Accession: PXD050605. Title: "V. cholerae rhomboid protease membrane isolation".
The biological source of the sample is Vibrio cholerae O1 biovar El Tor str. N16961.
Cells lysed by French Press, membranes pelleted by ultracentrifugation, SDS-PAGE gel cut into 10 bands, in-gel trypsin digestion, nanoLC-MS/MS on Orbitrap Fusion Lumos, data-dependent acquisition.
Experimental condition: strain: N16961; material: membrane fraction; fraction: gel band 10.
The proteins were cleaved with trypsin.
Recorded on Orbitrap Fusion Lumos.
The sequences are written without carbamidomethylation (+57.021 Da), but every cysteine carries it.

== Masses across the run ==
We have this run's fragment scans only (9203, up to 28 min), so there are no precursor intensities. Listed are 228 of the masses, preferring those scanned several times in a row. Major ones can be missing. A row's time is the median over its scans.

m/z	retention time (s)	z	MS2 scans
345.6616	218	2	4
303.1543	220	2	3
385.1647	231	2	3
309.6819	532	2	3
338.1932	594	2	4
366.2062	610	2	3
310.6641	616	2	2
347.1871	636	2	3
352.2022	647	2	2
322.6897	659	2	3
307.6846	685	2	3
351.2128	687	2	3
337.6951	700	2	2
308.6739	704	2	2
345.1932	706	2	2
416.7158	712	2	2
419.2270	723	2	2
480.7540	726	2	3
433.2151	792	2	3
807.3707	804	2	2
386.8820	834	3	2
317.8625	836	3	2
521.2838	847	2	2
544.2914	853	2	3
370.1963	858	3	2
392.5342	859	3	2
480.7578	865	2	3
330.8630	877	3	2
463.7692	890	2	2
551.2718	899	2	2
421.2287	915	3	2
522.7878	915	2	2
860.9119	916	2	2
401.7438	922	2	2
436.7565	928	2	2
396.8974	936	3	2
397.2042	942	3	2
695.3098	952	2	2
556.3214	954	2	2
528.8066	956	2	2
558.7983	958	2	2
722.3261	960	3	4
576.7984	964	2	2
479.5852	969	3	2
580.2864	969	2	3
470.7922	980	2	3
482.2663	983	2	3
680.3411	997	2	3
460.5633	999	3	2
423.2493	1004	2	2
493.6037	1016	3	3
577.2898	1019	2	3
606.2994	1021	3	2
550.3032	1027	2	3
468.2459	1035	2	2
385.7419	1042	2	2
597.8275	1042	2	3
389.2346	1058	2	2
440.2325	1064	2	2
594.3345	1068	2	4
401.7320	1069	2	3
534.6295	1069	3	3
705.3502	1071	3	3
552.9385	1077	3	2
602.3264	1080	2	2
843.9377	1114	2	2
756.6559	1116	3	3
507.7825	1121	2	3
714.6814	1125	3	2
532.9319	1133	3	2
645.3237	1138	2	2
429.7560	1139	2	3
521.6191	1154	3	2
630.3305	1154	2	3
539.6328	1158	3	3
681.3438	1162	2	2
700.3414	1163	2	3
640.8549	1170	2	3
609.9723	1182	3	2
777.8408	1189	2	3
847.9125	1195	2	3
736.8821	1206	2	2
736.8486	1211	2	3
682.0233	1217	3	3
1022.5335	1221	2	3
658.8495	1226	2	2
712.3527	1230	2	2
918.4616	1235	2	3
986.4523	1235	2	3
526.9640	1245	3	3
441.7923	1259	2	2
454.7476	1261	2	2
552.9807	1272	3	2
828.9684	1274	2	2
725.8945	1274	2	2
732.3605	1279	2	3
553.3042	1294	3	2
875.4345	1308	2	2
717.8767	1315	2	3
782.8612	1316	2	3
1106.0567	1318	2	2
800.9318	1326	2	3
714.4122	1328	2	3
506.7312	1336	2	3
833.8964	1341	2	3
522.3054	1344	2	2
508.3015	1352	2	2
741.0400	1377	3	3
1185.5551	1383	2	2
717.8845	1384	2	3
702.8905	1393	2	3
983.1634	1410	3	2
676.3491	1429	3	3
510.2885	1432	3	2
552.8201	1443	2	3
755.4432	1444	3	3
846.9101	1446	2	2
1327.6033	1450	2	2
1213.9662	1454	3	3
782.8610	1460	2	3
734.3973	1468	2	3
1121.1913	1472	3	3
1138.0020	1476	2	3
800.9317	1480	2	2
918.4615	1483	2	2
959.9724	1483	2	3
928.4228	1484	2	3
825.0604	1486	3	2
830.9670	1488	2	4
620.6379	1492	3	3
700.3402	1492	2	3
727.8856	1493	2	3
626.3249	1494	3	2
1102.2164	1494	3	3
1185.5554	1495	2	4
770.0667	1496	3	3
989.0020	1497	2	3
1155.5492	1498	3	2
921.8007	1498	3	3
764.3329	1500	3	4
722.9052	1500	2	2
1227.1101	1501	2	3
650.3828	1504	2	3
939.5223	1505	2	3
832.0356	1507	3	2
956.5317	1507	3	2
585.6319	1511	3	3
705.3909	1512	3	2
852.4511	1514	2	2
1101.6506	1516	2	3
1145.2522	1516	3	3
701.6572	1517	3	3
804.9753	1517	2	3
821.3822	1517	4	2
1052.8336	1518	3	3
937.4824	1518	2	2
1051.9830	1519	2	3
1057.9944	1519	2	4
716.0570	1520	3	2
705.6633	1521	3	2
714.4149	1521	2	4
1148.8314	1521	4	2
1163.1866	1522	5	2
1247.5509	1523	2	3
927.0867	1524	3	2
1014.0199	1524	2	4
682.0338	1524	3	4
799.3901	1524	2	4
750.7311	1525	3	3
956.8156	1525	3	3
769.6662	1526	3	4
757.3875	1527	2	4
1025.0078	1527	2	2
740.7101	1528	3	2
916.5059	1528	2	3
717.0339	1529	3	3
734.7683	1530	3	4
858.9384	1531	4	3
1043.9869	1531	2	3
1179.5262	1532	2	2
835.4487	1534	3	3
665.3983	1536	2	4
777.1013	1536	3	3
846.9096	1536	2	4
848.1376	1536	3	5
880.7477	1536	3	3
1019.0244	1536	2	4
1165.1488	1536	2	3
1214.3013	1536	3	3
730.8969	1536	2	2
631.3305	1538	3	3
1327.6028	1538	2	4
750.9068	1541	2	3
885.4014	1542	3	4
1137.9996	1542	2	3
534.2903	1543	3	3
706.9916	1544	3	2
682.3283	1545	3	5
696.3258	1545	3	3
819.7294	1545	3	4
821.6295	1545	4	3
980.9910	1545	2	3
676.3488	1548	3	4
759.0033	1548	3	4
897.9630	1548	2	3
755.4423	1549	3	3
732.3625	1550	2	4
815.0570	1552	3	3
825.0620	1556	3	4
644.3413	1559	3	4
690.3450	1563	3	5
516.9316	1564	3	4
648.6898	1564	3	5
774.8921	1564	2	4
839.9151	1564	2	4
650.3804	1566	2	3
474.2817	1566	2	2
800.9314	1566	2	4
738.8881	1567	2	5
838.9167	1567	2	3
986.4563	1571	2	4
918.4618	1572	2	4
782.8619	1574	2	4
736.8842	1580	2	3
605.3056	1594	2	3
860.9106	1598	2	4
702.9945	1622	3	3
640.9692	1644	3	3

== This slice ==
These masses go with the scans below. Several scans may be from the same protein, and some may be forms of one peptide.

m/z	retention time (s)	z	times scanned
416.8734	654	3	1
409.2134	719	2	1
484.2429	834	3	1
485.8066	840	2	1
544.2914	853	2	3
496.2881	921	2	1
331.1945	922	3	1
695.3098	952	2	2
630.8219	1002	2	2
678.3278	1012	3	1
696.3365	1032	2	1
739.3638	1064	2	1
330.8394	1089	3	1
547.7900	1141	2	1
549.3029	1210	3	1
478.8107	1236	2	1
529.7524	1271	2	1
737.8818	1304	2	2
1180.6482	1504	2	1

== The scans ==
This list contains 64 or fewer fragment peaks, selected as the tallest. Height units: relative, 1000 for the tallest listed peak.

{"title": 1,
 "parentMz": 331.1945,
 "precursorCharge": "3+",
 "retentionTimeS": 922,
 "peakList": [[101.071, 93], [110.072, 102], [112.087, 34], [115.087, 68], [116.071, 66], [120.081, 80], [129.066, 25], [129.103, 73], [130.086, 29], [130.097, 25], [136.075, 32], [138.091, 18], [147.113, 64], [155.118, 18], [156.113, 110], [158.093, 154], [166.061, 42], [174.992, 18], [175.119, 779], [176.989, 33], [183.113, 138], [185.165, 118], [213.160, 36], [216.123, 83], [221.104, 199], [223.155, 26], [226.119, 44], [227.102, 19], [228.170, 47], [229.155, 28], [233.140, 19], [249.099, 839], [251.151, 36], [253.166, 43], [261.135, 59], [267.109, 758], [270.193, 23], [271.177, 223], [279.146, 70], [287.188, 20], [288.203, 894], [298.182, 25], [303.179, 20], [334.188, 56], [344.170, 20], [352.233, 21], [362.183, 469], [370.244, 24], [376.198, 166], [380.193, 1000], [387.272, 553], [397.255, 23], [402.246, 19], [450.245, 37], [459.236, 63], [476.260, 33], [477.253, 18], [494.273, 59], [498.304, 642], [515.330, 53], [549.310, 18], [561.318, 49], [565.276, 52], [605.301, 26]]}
Best hit: EHLPQVIR
Conf.: very strong
Alternatives: none close
From: Fatty acid metabolism regulator protein (fadR, Q9KQU8)
Interpreted peaks: b3 at 380.193; y2 at 288.203; b2-H2O at 249.099; y1 at 175.119; b2 at 267.109; y4-NH3 at 498.304; y3 at 387.272; b3-H2O at 362.183; y2-NH3 at 271.177; y1-NH3 at 158.093; internal VI-CO at 185.165; Imm-H at 110.072; Imm-Q at 101.071; b4-H2O at 459.236; y4 at 515.330; internal PQ at 226.119; internal VI at 213.160; internal HL at 251.151; Imm-R-NH3 at 112.087; internal HLPQ at 476.260; b5 at 605.301; internal HL-CO at 223.155; y5-NH3++ at 298.182; y3-NH3 at 370.244; y2-H2O at 270.193

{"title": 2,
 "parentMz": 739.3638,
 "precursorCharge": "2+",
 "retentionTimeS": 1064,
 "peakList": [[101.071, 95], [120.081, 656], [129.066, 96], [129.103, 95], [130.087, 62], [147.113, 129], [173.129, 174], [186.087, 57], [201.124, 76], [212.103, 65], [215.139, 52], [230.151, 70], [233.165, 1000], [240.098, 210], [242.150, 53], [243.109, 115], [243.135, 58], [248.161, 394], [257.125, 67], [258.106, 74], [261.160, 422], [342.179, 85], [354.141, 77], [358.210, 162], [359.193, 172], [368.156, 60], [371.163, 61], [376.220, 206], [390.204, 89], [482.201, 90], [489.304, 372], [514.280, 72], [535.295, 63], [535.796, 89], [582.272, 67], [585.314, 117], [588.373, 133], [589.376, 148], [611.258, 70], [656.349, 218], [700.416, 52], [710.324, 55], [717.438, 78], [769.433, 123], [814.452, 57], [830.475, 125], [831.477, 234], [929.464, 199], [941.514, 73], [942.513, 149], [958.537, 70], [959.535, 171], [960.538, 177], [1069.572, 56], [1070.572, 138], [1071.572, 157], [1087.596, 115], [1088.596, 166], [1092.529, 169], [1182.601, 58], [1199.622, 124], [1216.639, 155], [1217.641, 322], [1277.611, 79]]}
Best hit: SIGQYCIAAGNPAR
Conf.: strong
Alternatives: none close
From: Transferase, hexapeptide repeat family (VC_0238, Q9KVA8)
Interpreted peaks: y7 at 656.349; y9 at 929.464; a2 at 173.129; y10 at 1092.529; y8 at 769.433; y6 at 585.314; Imm-Q at 101.071; y12 at 1277.611; b2 at 201.124; y5 at 514.280; a3 at 230.151
Another precursor seems to contribute: FLEQQNQVLQTK/2 at m/z 738.40, with y1 at 147.113; y2 at 248.161; b2 at 261.160; y3 at 376.220; b3 at 390.204; y4 at 489.304; y5 at 588.373; y7 at 830.475; y8 at 958.537

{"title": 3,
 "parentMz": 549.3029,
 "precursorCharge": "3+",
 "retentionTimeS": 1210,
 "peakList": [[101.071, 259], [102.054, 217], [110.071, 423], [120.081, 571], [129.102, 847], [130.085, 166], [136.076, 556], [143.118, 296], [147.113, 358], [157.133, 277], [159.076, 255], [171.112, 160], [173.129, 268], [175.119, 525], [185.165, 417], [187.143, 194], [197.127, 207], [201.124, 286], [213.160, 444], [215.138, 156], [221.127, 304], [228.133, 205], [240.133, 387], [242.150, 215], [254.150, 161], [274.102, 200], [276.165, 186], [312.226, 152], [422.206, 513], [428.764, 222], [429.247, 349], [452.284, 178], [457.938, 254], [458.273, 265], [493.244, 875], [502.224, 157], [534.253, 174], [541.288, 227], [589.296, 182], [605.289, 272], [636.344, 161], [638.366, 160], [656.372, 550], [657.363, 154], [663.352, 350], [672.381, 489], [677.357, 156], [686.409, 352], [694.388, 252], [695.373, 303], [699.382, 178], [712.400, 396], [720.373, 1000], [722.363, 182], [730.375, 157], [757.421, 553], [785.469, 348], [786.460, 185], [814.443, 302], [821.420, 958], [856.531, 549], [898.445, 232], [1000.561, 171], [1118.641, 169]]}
Best hit: EKVINQLTGGLAGM[Oxidation]AK
Conf.: strong
Alternatives: none close
From: Dihydrolipoyl dehydrogenase (lpd, Q9KPF6)
Interpreted peaks: y8 at 720.373; y9 at 821.420; y5 at 493.244; y1-H2O at 129.102; y9-CH4SO at 757.421; y8-CH4SO at 656.372; y4 at 422.206; b6 at 712.400; b2-H2O at 240.133; y1 at 147.113; y7 at 663.352; y5-CH4SO at 429.247; b6-NH3 at 695.373; y2-NH3 at 201.124; Imm-Q at 101.071; b6-H2O at 694.388; a1 at 102.054; internal GLA at 242.150; internal GGL at 228.133; b4-H2O at 452.284; y1-NH3 at 130.085; y13-H2O++ at 636.344

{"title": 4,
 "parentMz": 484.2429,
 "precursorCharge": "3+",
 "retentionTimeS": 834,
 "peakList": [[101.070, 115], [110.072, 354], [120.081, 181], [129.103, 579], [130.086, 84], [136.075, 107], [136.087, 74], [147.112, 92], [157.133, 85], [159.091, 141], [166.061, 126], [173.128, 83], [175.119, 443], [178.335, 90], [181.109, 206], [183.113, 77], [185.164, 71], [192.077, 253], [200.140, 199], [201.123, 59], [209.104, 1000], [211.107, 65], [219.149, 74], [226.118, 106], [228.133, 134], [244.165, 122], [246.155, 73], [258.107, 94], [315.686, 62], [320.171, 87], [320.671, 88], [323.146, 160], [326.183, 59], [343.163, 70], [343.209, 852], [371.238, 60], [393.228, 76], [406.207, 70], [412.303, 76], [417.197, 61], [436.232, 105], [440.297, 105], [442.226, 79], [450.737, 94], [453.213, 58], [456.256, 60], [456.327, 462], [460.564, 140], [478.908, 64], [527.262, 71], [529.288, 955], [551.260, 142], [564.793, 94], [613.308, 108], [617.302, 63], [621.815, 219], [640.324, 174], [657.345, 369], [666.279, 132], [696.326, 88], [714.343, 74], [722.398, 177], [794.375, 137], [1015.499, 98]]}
Best hit: AHNLDDKQWPAR
Conf.: very strong
Alternatives: none close
From: DNA 3'-5' helicase (VC_0190, Q9KVF6)
Interpreted peaks: b2 at 209.104; y4 at 529.288; y3 at 343.209; y1 at 175.119; y5 at 657.345; Imm-H at 110.072; y10++ at 621.815; a2 at 181.109; internal NL-CO at 200.140; y5-NH3 at 640.324; b3 at 323.146; b5 at 551.260; Imm-W at 159.091; y11+++ at 460.564; b7 at 794.375; internal NL at 228.133; b6 at 666.279; Imm-Q at 101.070; y10-NH3++ at 613.308; b4 at 436.232; y8 at 1015.499; y7++ at 450.737; y9++ at 564.793; y7-NH3++ at 442.226; y6++ at 393.228; y2 at 246.155; internal NLD at 343.163; y3-NH3 at 326.183; b8-NH3++ at 453.213

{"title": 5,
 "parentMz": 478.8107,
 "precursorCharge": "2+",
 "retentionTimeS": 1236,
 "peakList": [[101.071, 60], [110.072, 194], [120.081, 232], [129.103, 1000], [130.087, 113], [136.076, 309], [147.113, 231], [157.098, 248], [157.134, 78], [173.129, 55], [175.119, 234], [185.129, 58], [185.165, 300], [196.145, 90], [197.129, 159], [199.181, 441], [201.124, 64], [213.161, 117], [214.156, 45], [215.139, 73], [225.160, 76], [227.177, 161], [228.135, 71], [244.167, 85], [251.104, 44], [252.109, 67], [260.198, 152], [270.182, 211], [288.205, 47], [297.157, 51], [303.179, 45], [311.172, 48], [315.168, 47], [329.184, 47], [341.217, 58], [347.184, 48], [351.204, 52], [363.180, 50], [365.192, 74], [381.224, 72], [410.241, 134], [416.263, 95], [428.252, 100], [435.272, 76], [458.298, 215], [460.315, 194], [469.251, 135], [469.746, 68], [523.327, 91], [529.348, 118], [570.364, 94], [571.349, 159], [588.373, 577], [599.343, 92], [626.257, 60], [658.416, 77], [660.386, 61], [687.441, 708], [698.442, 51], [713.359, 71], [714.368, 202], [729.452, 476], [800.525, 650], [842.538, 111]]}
Best hit: GVLVQSIIK
Conf.: very strong
Alternatives: none close
From: Glutaredoxin-related protein (VC_A1011, Q9KKT9)
Interpreted peaks: a2 at 129.103; y6 at 687.441; y7 at 800.525; y5 at 588.373; internal VL-CO at 185.165; b2 at 157.098; y1 at 147.113; b3 at 270.182; y4 at 460.315; y5-NH3 at 571.349; y2 at 260.198; internal VL at 213.161; y1-NH3 at 130.087; internal LVQS at 428.252; y5-H2O at 570.364; internal VQ at 228.135; internal SI at 201.124; Imm-Q at 101.071; internal LVQ at 341.217; internal SI-CO at 173.129; internal VQS-H2O at 297.157; internal QSI-H2O at 311.172; internal QSI at 329.184; internal VQS at 315.168
Another precursor seems to contribute: ILASLPTIK/2 at m/z 478.31, with b2 at 227.177; y4 at 458.298; y6 at 658.416; y7 at 729.452; y8 at 842.538

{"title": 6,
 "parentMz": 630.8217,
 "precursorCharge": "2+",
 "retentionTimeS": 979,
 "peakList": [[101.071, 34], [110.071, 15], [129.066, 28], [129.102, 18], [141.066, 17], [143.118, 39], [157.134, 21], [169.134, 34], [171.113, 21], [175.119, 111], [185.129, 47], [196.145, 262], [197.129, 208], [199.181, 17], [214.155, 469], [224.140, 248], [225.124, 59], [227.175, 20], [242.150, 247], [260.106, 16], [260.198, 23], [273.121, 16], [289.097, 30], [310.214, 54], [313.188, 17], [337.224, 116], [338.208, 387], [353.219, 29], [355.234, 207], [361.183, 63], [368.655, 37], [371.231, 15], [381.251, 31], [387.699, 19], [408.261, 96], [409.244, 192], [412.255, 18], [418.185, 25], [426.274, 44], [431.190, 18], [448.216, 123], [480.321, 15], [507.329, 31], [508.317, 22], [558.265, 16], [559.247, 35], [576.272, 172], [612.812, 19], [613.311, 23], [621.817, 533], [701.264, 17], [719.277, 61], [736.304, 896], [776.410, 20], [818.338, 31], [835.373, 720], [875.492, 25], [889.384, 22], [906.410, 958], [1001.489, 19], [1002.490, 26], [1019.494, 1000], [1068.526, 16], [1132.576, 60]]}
Best hit: QLLAVCQSGER
Conf.: very strong
Alternatives: none close
From: Fatty acid metabolism regulator protein (fadR, Q9KQU8)
Interpreted peaks: y9 at 1019.494; y8 at 906.410; y6 at 736.304; y7 at 835.373; precursor-H2O++ at 621.817; a2 at 214.155; b3-NH3 at 338.208; b2-H2O at 224.140; b2 at 242.150; b3 at 355.234; b4-NH3 at 409.244; y5 at 576.272; y4 at 448.216; b3-H2O at 337.224; y1 at 175.119; b4-H2O at 408.261; y3 at 361.183; y6-NH3 at 719.277; y10 at 1132.576; b2-NH3 at 225.124; internal LA at 185.129; b4 at 426.274; internal AV-CO at 143.118; y6++ at 368.655; y5-NH3 at 559.247; a1 at 101.071; b5-H2O at 507.329; internal CQ at 289.097; y7++ at 418.185; b5-NH3 at 508.317; y8-NH3 at 889.384; internal AV at 171.113; internal LA-CO at 157.134; internal LL at 227.175; y9-H2O at 1001.489; y4-NH3 at 431.190; internal LL-CO at 199.181; internal VC at 260.106; internal QSG at 273.121; y5-H2O at 558.265

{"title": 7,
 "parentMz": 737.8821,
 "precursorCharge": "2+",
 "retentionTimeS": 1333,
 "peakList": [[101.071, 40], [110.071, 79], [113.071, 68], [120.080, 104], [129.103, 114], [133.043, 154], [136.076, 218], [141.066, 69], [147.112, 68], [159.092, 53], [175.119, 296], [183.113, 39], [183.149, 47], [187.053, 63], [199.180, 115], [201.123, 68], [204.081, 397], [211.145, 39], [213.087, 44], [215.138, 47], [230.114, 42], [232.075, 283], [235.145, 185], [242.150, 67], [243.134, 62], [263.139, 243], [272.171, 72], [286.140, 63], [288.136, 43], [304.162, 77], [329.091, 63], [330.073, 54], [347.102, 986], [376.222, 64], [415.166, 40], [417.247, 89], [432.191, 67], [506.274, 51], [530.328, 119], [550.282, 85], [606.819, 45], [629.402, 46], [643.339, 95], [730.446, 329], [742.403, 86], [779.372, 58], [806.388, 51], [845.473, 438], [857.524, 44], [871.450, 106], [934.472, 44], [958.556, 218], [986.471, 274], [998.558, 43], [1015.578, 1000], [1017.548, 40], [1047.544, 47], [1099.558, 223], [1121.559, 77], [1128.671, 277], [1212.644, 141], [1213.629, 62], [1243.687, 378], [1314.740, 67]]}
Best hit: CADLGLDTVIIER
Conf.: very strong
Alternatives: none close
From: Dihydrolipoyl dehydrogenase (lpd, Q9KPF6)
Interpreted peaks: y9 at 1015.578; b3 at 347.102; y7 at 845.473; a2 at 204.081; y11 at 1243.687; y6 at 730.446; y1 at 175.119; b2 at 232.075; y10 at 1128.671; y8 at 958.556; a1 at 133.043; y4 at 530.328; y3 at 417.247; y2 at 304.162; internal TV at 201.123; internal DLG at 286.140; b3-H2O at 329.091; internal IE at 243.134; internal IE-CO at 215.138; y5 at 629.402; y9-NH3 at 998.558; internal TV-H2O at 183.113

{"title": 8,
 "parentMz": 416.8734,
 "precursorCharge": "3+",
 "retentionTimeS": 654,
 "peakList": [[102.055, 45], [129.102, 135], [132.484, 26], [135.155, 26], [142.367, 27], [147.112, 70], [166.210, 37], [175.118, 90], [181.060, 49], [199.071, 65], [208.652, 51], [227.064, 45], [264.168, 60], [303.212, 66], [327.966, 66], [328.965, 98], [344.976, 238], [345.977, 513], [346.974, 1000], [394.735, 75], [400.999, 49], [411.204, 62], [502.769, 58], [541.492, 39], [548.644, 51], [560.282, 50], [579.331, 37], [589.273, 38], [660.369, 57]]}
Best hit: EDSEKDELKR
Conf.: very strong
Alternatives: none close
From: Fatty acid metabolism regulator protein (fadR, Q9KQU8)
Interpreted peaks: y1 at 175.118; y6++ at 394.735; y2 at 303.212; y4-H2O++ at 264.168; y8++ at 502.769; y5 at 660.369; y3++ at 208.652; y9++ at 560.282; b2-H2O at 227.064; a1 at 102.055

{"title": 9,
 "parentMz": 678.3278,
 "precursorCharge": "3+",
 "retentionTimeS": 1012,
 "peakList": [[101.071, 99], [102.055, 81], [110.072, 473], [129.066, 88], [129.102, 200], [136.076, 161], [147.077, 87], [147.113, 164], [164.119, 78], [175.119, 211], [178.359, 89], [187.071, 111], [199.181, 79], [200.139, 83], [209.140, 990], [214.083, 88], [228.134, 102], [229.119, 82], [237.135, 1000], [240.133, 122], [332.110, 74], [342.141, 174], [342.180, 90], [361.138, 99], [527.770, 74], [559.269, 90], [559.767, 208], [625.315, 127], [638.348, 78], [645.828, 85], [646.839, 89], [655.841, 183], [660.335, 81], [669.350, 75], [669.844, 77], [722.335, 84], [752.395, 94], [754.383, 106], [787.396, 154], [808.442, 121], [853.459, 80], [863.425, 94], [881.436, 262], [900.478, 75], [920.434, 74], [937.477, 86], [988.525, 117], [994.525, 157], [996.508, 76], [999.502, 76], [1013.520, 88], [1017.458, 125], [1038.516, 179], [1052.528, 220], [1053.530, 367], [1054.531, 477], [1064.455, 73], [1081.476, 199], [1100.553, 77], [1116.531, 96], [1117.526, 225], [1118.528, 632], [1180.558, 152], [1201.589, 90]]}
Best hit: VNQVGQQVVEETNAM[Oxidation]SQR
Conf.: strong
Alternatives: none close
From: Methyl-accepting chemotaxis protein (VC_A0008, Q9KNF6)
Interpreted peaks: y1 at 175.119; y9 at 1081.476; y10 at 1180.558; b7 at 754.383; Imm-Q at 101.071; y10-CH4SO at 1116.531; b3 at 342.180; y6 at 722.335; Imm-E at 102.055; b8 at 853.459; y9-NH3 at 1064.455

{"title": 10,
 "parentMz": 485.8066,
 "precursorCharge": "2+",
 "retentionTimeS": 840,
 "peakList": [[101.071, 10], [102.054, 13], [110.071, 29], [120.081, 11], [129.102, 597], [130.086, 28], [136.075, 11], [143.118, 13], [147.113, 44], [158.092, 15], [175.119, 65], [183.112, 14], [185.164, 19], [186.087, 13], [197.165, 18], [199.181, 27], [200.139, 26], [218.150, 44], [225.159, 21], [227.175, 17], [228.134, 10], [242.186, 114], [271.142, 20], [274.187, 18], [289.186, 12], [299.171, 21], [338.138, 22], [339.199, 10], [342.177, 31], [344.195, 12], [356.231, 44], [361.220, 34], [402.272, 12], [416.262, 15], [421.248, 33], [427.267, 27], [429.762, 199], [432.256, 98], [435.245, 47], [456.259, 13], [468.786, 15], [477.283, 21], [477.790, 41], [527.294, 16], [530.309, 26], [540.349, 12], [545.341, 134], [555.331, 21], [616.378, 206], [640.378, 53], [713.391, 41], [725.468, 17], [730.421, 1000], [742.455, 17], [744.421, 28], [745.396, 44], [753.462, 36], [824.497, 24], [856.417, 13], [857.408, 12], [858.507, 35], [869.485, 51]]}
Best hit: RQEILIAK
Conf.: strong
Alternatives: none close
From: Fatty acid metabolism regulator protein (fadR, Q9KQU8)
Interpreted peaks: y1-H2O at 129.102; b5 at 640.378; y2 at 218.150; y1 at 147.113; b6 at 753.462; y1-NH3 at 130.086; y2-H2O at 200.139; b7 at 824.497; a6 at 725.468; b4 at 527.294; Imm-E at 102.054; Imm-Q at 101.071
Another precursor seems to contribute: LKNALASVR/2 at m/z 486.30, with y1 at 175.119; b2 at 242.186; y2 at 274.187; b3 at 356.231; y3 at 361.220; b4 at 427.267; y4 at 432.256; b5 at 540.349; y5 at 545.341; y6 at 616.378; y7 at 730.421

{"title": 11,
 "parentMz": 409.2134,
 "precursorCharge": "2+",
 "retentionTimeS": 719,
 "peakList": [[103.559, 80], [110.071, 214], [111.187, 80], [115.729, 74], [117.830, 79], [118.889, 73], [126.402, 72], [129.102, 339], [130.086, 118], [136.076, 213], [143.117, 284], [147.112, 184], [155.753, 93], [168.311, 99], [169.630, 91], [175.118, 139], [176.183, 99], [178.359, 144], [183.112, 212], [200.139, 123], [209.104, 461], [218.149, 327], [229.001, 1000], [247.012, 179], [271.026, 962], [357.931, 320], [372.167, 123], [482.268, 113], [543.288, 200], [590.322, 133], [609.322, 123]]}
Best hit: AHYLDAK
Conf.: strong
Alternatives: none close
From: DNA 3'-5' helicase (VC_0190, Q9KVF6)
Interpreted peaks: b2 at 209.104; y1-H2O at 129.102; y2 at 218.149; Imm-H at 110.071; Imm-Y at 136.076; y1 at 147.112; y5 at 609.322; y2-H2O at 200.139; b3 at 372.167; y1-NH3 at 130.086

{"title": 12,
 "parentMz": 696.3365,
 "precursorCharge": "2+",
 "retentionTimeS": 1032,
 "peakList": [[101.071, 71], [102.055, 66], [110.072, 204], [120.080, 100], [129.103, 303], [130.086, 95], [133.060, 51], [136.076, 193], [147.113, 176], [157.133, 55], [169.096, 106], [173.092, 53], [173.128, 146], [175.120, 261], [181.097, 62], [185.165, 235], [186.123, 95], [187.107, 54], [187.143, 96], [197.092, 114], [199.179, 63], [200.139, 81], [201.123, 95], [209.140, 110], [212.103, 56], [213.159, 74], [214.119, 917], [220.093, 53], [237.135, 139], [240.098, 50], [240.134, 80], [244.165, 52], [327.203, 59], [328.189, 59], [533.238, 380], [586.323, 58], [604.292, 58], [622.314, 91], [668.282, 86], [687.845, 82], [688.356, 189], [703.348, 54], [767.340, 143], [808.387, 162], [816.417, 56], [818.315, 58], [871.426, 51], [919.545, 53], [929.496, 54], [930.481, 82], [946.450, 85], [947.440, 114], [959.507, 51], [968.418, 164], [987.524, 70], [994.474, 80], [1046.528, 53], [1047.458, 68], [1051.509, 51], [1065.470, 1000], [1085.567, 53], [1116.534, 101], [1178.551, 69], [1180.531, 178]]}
Best hit: VNIPCGECTLTK
Conf.: very strong
Alternatives: none close
From: Glutaredoxin-related protein (VC_A1011, Q9KKT9)
Interpreted peaks: y9 at 1065.470; b2 at 214.119; y9++ at 533.238; y1-H2O at 129.103; y1 at 147.113; y8 at 968.418; y7 at 808.387; b2-NH3 at 197.092; a2 at 186.123; y1-NH3 at 130.086; y10 at 1178.551; y9-H2O at 1047.458; Imm-E at 102.055; b3 at 327.203

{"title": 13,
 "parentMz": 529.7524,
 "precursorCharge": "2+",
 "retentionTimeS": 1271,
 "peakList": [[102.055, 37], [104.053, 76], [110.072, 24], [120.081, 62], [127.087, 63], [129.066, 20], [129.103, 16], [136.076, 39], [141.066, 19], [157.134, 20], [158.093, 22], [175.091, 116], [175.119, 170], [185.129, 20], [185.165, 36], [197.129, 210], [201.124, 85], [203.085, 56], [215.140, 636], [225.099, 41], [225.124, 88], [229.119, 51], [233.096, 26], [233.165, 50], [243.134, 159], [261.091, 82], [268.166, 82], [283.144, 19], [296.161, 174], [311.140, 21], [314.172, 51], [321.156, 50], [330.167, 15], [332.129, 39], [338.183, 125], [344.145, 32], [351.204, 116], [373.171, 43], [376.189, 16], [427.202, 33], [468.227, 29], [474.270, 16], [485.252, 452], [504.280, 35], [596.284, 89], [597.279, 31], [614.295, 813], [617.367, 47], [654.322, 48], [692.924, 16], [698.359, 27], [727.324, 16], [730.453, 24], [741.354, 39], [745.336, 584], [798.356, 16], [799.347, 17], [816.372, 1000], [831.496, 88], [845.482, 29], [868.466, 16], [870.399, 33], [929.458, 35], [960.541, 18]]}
Best hit: ELAMEFYR
Conf.: very strong
Alternatives: none close
From: Fatty acid metabolism regulator protein (fadR, Q9KQU8)
Interpreted peaks: y6 at 816.372; y4 at 614.295; a2 at 215.140; y5 at 745.336; y3 at 485.252; b3-H2O at 296.161; y1 at 175.119; b2 at 243.134; y2 at 338.183; internal AM-CO at 175.091; y4-H2O at 596.284; b2-H2O at 225.124; internal ME at 261.091; Imm-M at 104.053; Imm-F at 120.081; internal AM at 203.085; b3 at 314.172; y2-NH3 at 321.156; y5++ at 373.171; internal AME at 332.129; Imm-Y at 136.076; a1 at 102.055; y7 at 929.458; b4-H2O at 427.202; y3-NH3 at 468.227; internal ME-CO at 233.096; y1-NH3 at 158.093; internal FY at 311.140; internal LA-CO at 157.134; internal LA at 185.129; internal FY-CO at 283.144; y6-NH3 at 799.347; y5-H2O at 727.324; y6-H2O at 798.356

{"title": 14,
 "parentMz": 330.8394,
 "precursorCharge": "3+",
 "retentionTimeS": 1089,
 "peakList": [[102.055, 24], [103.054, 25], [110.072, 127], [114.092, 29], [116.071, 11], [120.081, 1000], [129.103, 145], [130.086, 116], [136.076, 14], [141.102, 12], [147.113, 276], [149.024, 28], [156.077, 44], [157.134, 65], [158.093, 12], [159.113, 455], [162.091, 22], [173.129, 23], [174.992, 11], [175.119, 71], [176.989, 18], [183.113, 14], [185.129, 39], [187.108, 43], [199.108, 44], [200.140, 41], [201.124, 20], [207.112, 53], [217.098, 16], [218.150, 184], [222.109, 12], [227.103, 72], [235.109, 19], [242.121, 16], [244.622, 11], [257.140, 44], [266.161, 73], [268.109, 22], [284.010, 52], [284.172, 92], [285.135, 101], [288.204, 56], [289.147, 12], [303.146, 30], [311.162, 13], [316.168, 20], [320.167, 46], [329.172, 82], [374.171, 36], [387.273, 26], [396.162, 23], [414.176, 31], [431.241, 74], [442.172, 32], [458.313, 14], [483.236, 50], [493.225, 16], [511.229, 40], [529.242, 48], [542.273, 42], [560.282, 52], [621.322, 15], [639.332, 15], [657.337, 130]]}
Best hit: FSVPEFHK
Conf.: very strong
Alternatives: none close
From: Methyl-accepting chemotaxis protein (VC_A0008, Q9KNF6)
Interpreted peaks: Imm-F at 120.081; internal SV-CO at 159.113; y1 at 147.113; y1-H2O at 129.103; y5 at 657.337; Imm-H at 110.072; y1-NH3 at 130.086; internal FH at 285.135; y2 at 284.172; y5++ at 329.172; y3 at 431.241; y2-H2O at 266.161; internal PE at 227.103; a2 at 207.112; y5-H2O++ at 320.167; internal PE-CO at 199.108; internal FH-CO at 257.140; internal SV at 187.108; y4-H2O at 542.273; internal PEFH at 511.229; internal PEF at 374.171; internal EFH at 414.176; Imm-E at 102.055; b3-H2O at 316.168; b2 at 235.109; b2-H2O at 217.098; y5-H2O at 639.332

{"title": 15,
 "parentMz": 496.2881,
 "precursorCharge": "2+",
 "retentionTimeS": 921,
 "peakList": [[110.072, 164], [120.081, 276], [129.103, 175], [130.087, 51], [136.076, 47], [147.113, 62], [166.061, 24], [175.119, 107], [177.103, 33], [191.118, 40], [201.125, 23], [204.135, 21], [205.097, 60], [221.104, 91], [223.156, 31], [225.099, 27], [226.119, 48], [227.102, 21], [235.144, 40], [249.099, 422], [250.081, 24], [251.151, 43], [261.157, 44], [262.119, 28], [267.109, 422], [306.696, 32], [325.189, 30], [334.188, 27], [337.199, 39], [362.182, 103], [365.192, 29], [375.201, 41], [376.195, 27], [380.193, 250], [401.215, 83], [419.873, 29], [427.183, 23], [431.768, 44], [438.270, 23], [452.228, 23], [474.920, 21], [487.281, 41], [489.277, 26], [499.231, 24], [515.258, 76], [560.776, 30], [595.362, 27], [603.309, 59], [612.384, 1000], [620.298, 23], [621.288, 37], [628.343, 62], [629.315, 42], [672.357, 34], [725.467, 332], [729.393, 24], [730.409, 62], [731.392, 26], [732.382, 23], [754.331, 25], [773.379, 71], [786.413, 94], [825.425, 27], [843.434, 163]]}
Same neutral mass as scan 1, in a different charge state and at about the same time. Recurring here: that scan's b2, b3 and y1.
Best hit: EHLPQVIR
Conf.: very strong
Alternatives: none close
From: Fatty acid metabolism regulator protein (fadR, Q9KQU8)
Interpreted peaks: y5 at 612.384; b2-H2O at 249.099; b2 at 267.109; y6 at 725.467; b3 at 380.193; Imm-H at 110.072; y1 at 175.119; b3-H2O at 362.182; internal PQ at 226.119; y7++ at 431.768; internal HL at 251.151; precursor-H2O++ at 487.281; y5++ at 306.696; internal HL-CO at 223.156; internal PQV at 325.189; y5-NH3 at 595.362; internal LPQV at 438.270
Another precursor seems to contribute: GGLHSWDKDINGGK/3 at m/z 495.25, with y1 at 147.113; y2 at 204.135; y3 at 261.157; b4 at 365.192; y4 at 375.201; b5 at 452.228; y6 at 603.309

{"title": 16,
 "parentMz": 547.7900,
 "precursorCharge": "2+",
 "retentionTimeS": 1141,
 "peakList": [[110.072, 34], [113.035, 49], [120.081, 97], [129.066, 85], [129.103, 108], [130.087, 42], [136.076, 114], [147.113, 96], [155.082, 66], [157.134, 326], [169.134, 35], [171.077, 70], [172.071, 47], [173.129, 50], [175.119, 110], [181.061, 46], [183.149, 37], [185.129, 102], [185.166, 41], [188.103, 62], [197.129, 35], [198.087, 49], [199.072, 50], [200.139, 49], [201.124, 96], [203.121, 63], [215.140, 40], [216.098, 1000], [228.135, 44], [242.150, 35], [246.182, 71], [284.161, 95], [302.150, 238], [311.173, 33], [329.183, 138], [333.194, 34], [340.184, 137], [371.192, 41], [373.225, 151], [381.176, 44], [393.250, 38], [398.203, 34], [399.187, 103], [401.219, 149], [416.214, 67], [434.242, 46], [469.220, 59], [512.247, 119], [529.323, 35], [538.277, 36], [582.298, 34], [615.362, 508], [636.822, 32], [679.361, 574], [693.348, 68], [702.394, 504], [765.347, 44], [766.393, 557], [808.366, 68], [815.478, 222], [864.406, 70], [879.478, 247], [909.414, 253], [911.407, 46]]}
Best hit: TNISPIFM[Oxidation]R
Conf.: strong
Alternatives: none close
From: Fatty acid metabolism regulator protein (fadR, Q9KQU8)
Interpreted peaks: b2 at 216.098; y5 at 679.361; y6 at 766.393; y5-CH4SO at 615.362; y6-CH4SO at 702.394; y7 at 879.478; y7-CH4SO at 815.478; b3 at 329.183; y5++ at 340.184; y1 at 175.119; b4-NH3 at 399.187; Imm-F at 120.081; internal IS at 201.124; b4 at 416.214; a2 at 188.103; y3 at 469.220; b2-NH3 at 199.072; internal IS-CO at 173.129; internal NI-CO at 200.139; b2-H2O at 198.087; internal NI at 228.135; b4-H2O at 398.203; b3-H2O at 311.173

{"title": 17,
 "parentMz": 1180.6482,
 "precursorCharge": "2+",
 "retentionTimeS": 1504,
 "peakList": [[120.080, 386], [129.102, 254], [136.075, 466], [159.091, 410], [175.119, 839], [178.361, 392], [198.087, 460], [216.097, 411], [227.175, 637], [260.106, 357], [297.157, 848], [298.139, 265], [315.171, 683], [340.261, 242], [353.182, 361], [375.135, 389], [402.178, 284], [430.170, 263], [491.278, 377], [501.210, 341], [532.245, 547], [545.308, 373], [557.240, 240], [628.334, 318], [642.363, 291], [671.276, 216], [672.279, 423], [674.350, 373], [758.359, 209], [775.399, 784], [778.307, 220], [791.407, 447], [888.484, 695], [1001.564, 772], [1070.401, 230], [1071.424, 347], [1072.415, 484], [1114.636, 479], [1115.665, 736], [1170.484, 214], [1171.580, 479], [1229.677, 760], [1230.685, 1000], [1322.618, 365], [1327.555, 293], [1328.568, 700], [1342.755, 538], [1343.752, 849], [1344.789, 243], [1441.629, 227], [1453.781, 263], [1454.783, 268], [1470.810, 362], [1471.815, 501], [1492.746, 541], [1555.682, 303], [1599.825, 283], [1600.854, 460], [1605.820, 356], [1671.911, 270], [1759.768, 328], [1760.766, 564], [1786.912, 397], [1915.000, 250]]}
Best hit: LLIMGGGIIGLEMATVYHSLGSK
Conf.: strong
Alternatives: none close
From: Dihydrolipoyl dehydrogenase (lpd, Q9KPF6)
Interpreted peaks: y17++ at 888.484; b2 at 227.175; y14 at 1492.746; b15 isotope at 1471.815; Imm-Y at 136.075; y7 at 791.407; y5 at 491.278; y12 at 1322.618; b15 at 1470.810; y15 at 1605.820; y6 at 628.334; b7 at 642.363; y1-H2O at 129.102; b3 at 340.261
Another precursor seems to contribute: ADGWAVGFNLGTVYEMDENNR/2 at m/z 1179.52, with y1 at 175.119; b4 at 430.170; b5 at 501.210; y4 at 532.245; y11 at 1327.555

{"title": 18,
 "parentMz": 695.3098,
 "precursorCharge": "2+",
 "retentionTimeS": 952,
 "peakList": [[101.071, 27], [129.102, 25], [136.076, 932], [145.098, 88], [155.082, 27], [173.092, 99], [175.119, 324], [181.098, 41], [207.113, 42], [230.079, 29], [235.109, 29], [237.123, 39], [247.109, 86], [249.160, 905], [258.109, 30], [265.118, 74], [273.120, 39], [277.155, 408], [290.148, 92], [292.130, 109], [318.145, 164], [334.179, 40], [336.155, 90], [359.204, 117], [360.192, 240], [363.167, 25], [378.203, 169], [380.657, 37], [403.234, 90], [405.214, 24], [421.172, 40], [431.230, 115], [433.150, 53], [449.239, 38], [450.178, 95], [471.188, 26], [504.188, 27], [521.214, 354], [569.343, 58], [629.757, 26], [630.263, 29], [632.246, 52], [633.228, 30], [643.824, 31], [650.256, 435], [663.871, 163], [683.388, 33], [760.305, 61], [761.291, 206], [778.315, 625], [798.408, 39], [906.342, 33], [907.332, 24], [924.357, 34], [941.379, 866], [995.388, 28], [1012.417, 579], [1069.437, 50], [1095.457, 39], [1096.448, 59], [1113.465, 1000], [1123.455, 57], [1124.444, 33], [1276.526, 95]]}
Best hit: LYTAYQEACDR
Conf.: very strong
Alternatives: none close
From: DNA 3'-5' helicase (VC_0190, Q9KVF6)
Interpreted peaks: y9 at 1113.465; Imm-Y at 136.076; a2 at 249.160; y7 at 941.379; y6 at 778.315; y8 at 1012.417; y5 at 650.256; b2 at 277.155; y4 at 521.214; y1 at 175.119; b3-H2O at 360.192; y6-NH3 at 761.291; b3 at 378.203; internal YTA-H2O at 318.145; b4-H2O at 431.230; internal YQ at 292.130; internal TA at 173.092; y10 at 1276.526; y3 at 450.178; y2 at 290.148; internal YTA at 336.155; internal TA-CO at 145.098; internal YT-H2O at 247.109; internal YT at 265.118; y6-H2O at 760.305; y3-NH3 at 433.150; y5-H2O at 632.246; internal AY-CO at 207.113; internal YQE at 421.172; internal YT-CO at 237.123; y2-NH3 at 273.120; y9-H2O at 1095.457; b4 at 449.239; y6-H2O++ at 380.657; y7-NH3 at 924.357; y5-NH3 at 633.228; internal QE at 258.109; y10-H2O++ isotope at 630.263; internal AY at 235.109; y8-NH3 at 995.388; internal TA-H2O at 155.082; Imm-Q at 101.071; y4-NH3 at 504.188; y10-H2O++ at 629.757; internal AYQ at 363.167

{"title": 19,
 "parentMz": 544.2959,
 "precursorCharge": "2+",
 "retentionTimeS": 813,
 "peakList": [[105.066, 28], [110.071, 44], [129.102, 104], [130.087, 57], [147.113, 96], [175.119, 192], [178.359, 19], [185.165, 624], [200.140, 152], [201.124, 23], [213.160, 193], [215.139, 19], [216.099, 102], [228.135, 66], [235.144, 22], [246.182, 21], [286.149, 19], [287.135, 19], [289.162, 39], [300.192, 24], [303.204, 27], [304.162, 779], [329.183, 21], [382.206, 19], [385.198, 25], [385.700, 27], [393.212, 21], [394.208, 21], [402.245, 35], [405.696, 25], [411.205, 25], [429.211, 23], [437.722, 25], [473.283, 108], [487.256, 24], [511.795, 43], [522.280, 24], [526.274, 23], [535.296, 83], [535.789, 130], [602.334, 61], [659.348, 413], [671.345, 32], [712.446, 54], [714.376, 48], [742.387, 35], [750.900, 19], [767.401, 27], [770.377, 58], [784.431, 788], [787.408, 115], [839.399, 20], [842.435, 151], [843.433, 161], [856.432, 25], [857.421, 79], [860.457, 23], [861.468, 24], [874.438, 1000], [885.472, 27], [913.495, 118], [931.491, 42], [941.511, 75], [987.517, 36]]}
Best hit: VISQGEALNR selected as M+1
Conf.: strong
Alternatives: none close
From: Glutaredoxin-related protein (VC_A1011, Q9KKT9)
Interpreted peaks: y8 at 874.438; a2 at 185.165; y6 at 659.348; b2 at 213.160; y1 at 175.119; internal LN-CO at 200.140; y7 at 787.408; y4 at 473.283; internal SQ at 216.099; internal LN at 228.135; y7-NH3 at 770.377; y2 at 289.162; y9 at 987.517; y3 at 402.245; y7-H2O++ isotope at 385.700; y8++ at 437.722; y7-H2O++ at 385.198; y8-H2O at 856.432; b3 at 300.192; y8-NH3++ at 429.211; internal IS at 201.124; y7++ at 394.208; internal ISQ at 329.183

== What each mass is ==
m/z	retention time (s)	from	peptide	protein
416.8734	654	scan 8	EDSEKDELKR	fadR
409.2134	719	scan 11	AHYLDAK	DNA 3'-5' helicase (Q9KVF6)
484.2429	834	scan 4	AHNLDDKQWPAR	DNA 3'-5' helicase (Q9KVF6)
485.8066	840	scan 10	RQEILIAK	fadR
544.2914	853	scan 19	VISQGEALNR selected as M+1	Glutaredoxin-related protein (Q9KKT9)
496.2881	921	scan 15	EHLPQVIR	fadR
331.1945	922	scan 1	EHLPQVIR	fadR
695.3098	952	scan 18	LYTAYQEACDR	DNA 3'-5' helicase (Q9KVF6)
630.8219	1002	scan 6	QLLAVCQSGER	fadR
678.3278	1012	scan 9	VNQVGQQVVEETNAM[Oxidation]SQR	Methyl-accepting chemotaxis protein (Q9KNF6)
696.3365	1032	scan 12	VNIPCGECTLTK	Glutaredoxin-related protein (Q9KKT9)
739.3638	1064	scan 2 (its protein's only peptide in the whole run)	SIGQYCIAAGNPAR	Transferase, hexapeptide repeat family (Q9KVA8) (rests on one peptide)
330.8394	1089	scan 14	FSVPEFHK	Methyl-accepting chemotaxis protein (Q9KNF6)
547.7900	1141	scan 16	TNISPIFM[Oxidation]R	fadR
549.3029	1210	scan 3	EKVINQLTGGLAGM[Oxidation]AK	lpd
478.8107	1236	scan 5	GVLVQSIIK	Glutaredoxin-related protein (Q9KKT9)
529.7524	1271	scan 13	ELAMEFYR	fadR
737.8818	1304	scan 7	CADLGLDTVIIER	lpd
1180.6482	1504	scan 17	LLIMGGGIIGLEMATVYHSLGSK	lpd

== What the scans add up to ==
- Scans 1, 6, 8, 10, 13, 15 and 16: 6 peptides of Fatty acid metabolism regulator protein (fadR, Q9KQU8). These scans cover residues 106-114, 163-179 and 227-253 of its 279 residues.
- Scans 3, 7 and 17: 3 peptides of Dihydrolipoyl dehydrogenase (lpd, Q9KPF6). These scans cover residues 25-37, 91-106 and 178-200 of its 475 residues.
- Scans 4, 11 and 18: 3 peptides of DNA 3'-5' helicase (VC_0190, Q9KVF6). These scans cover residues 101-107, 130-141 and 173-183 of its 723 residues.
- Scans 5, 12 and 19: 3 peptides of Glutaredoxin-related protein (VC_A1011, Q9KKT9). These scans cover residues 28-39 and 86-104 of its 212 residues.
- Scans 9 and 14: 2 peptides of Methyl-accepting chemotaxis protein (VC_A0008, Q9KNF6). These scans cover residues 252-259 and 278-295 of its 553 residues.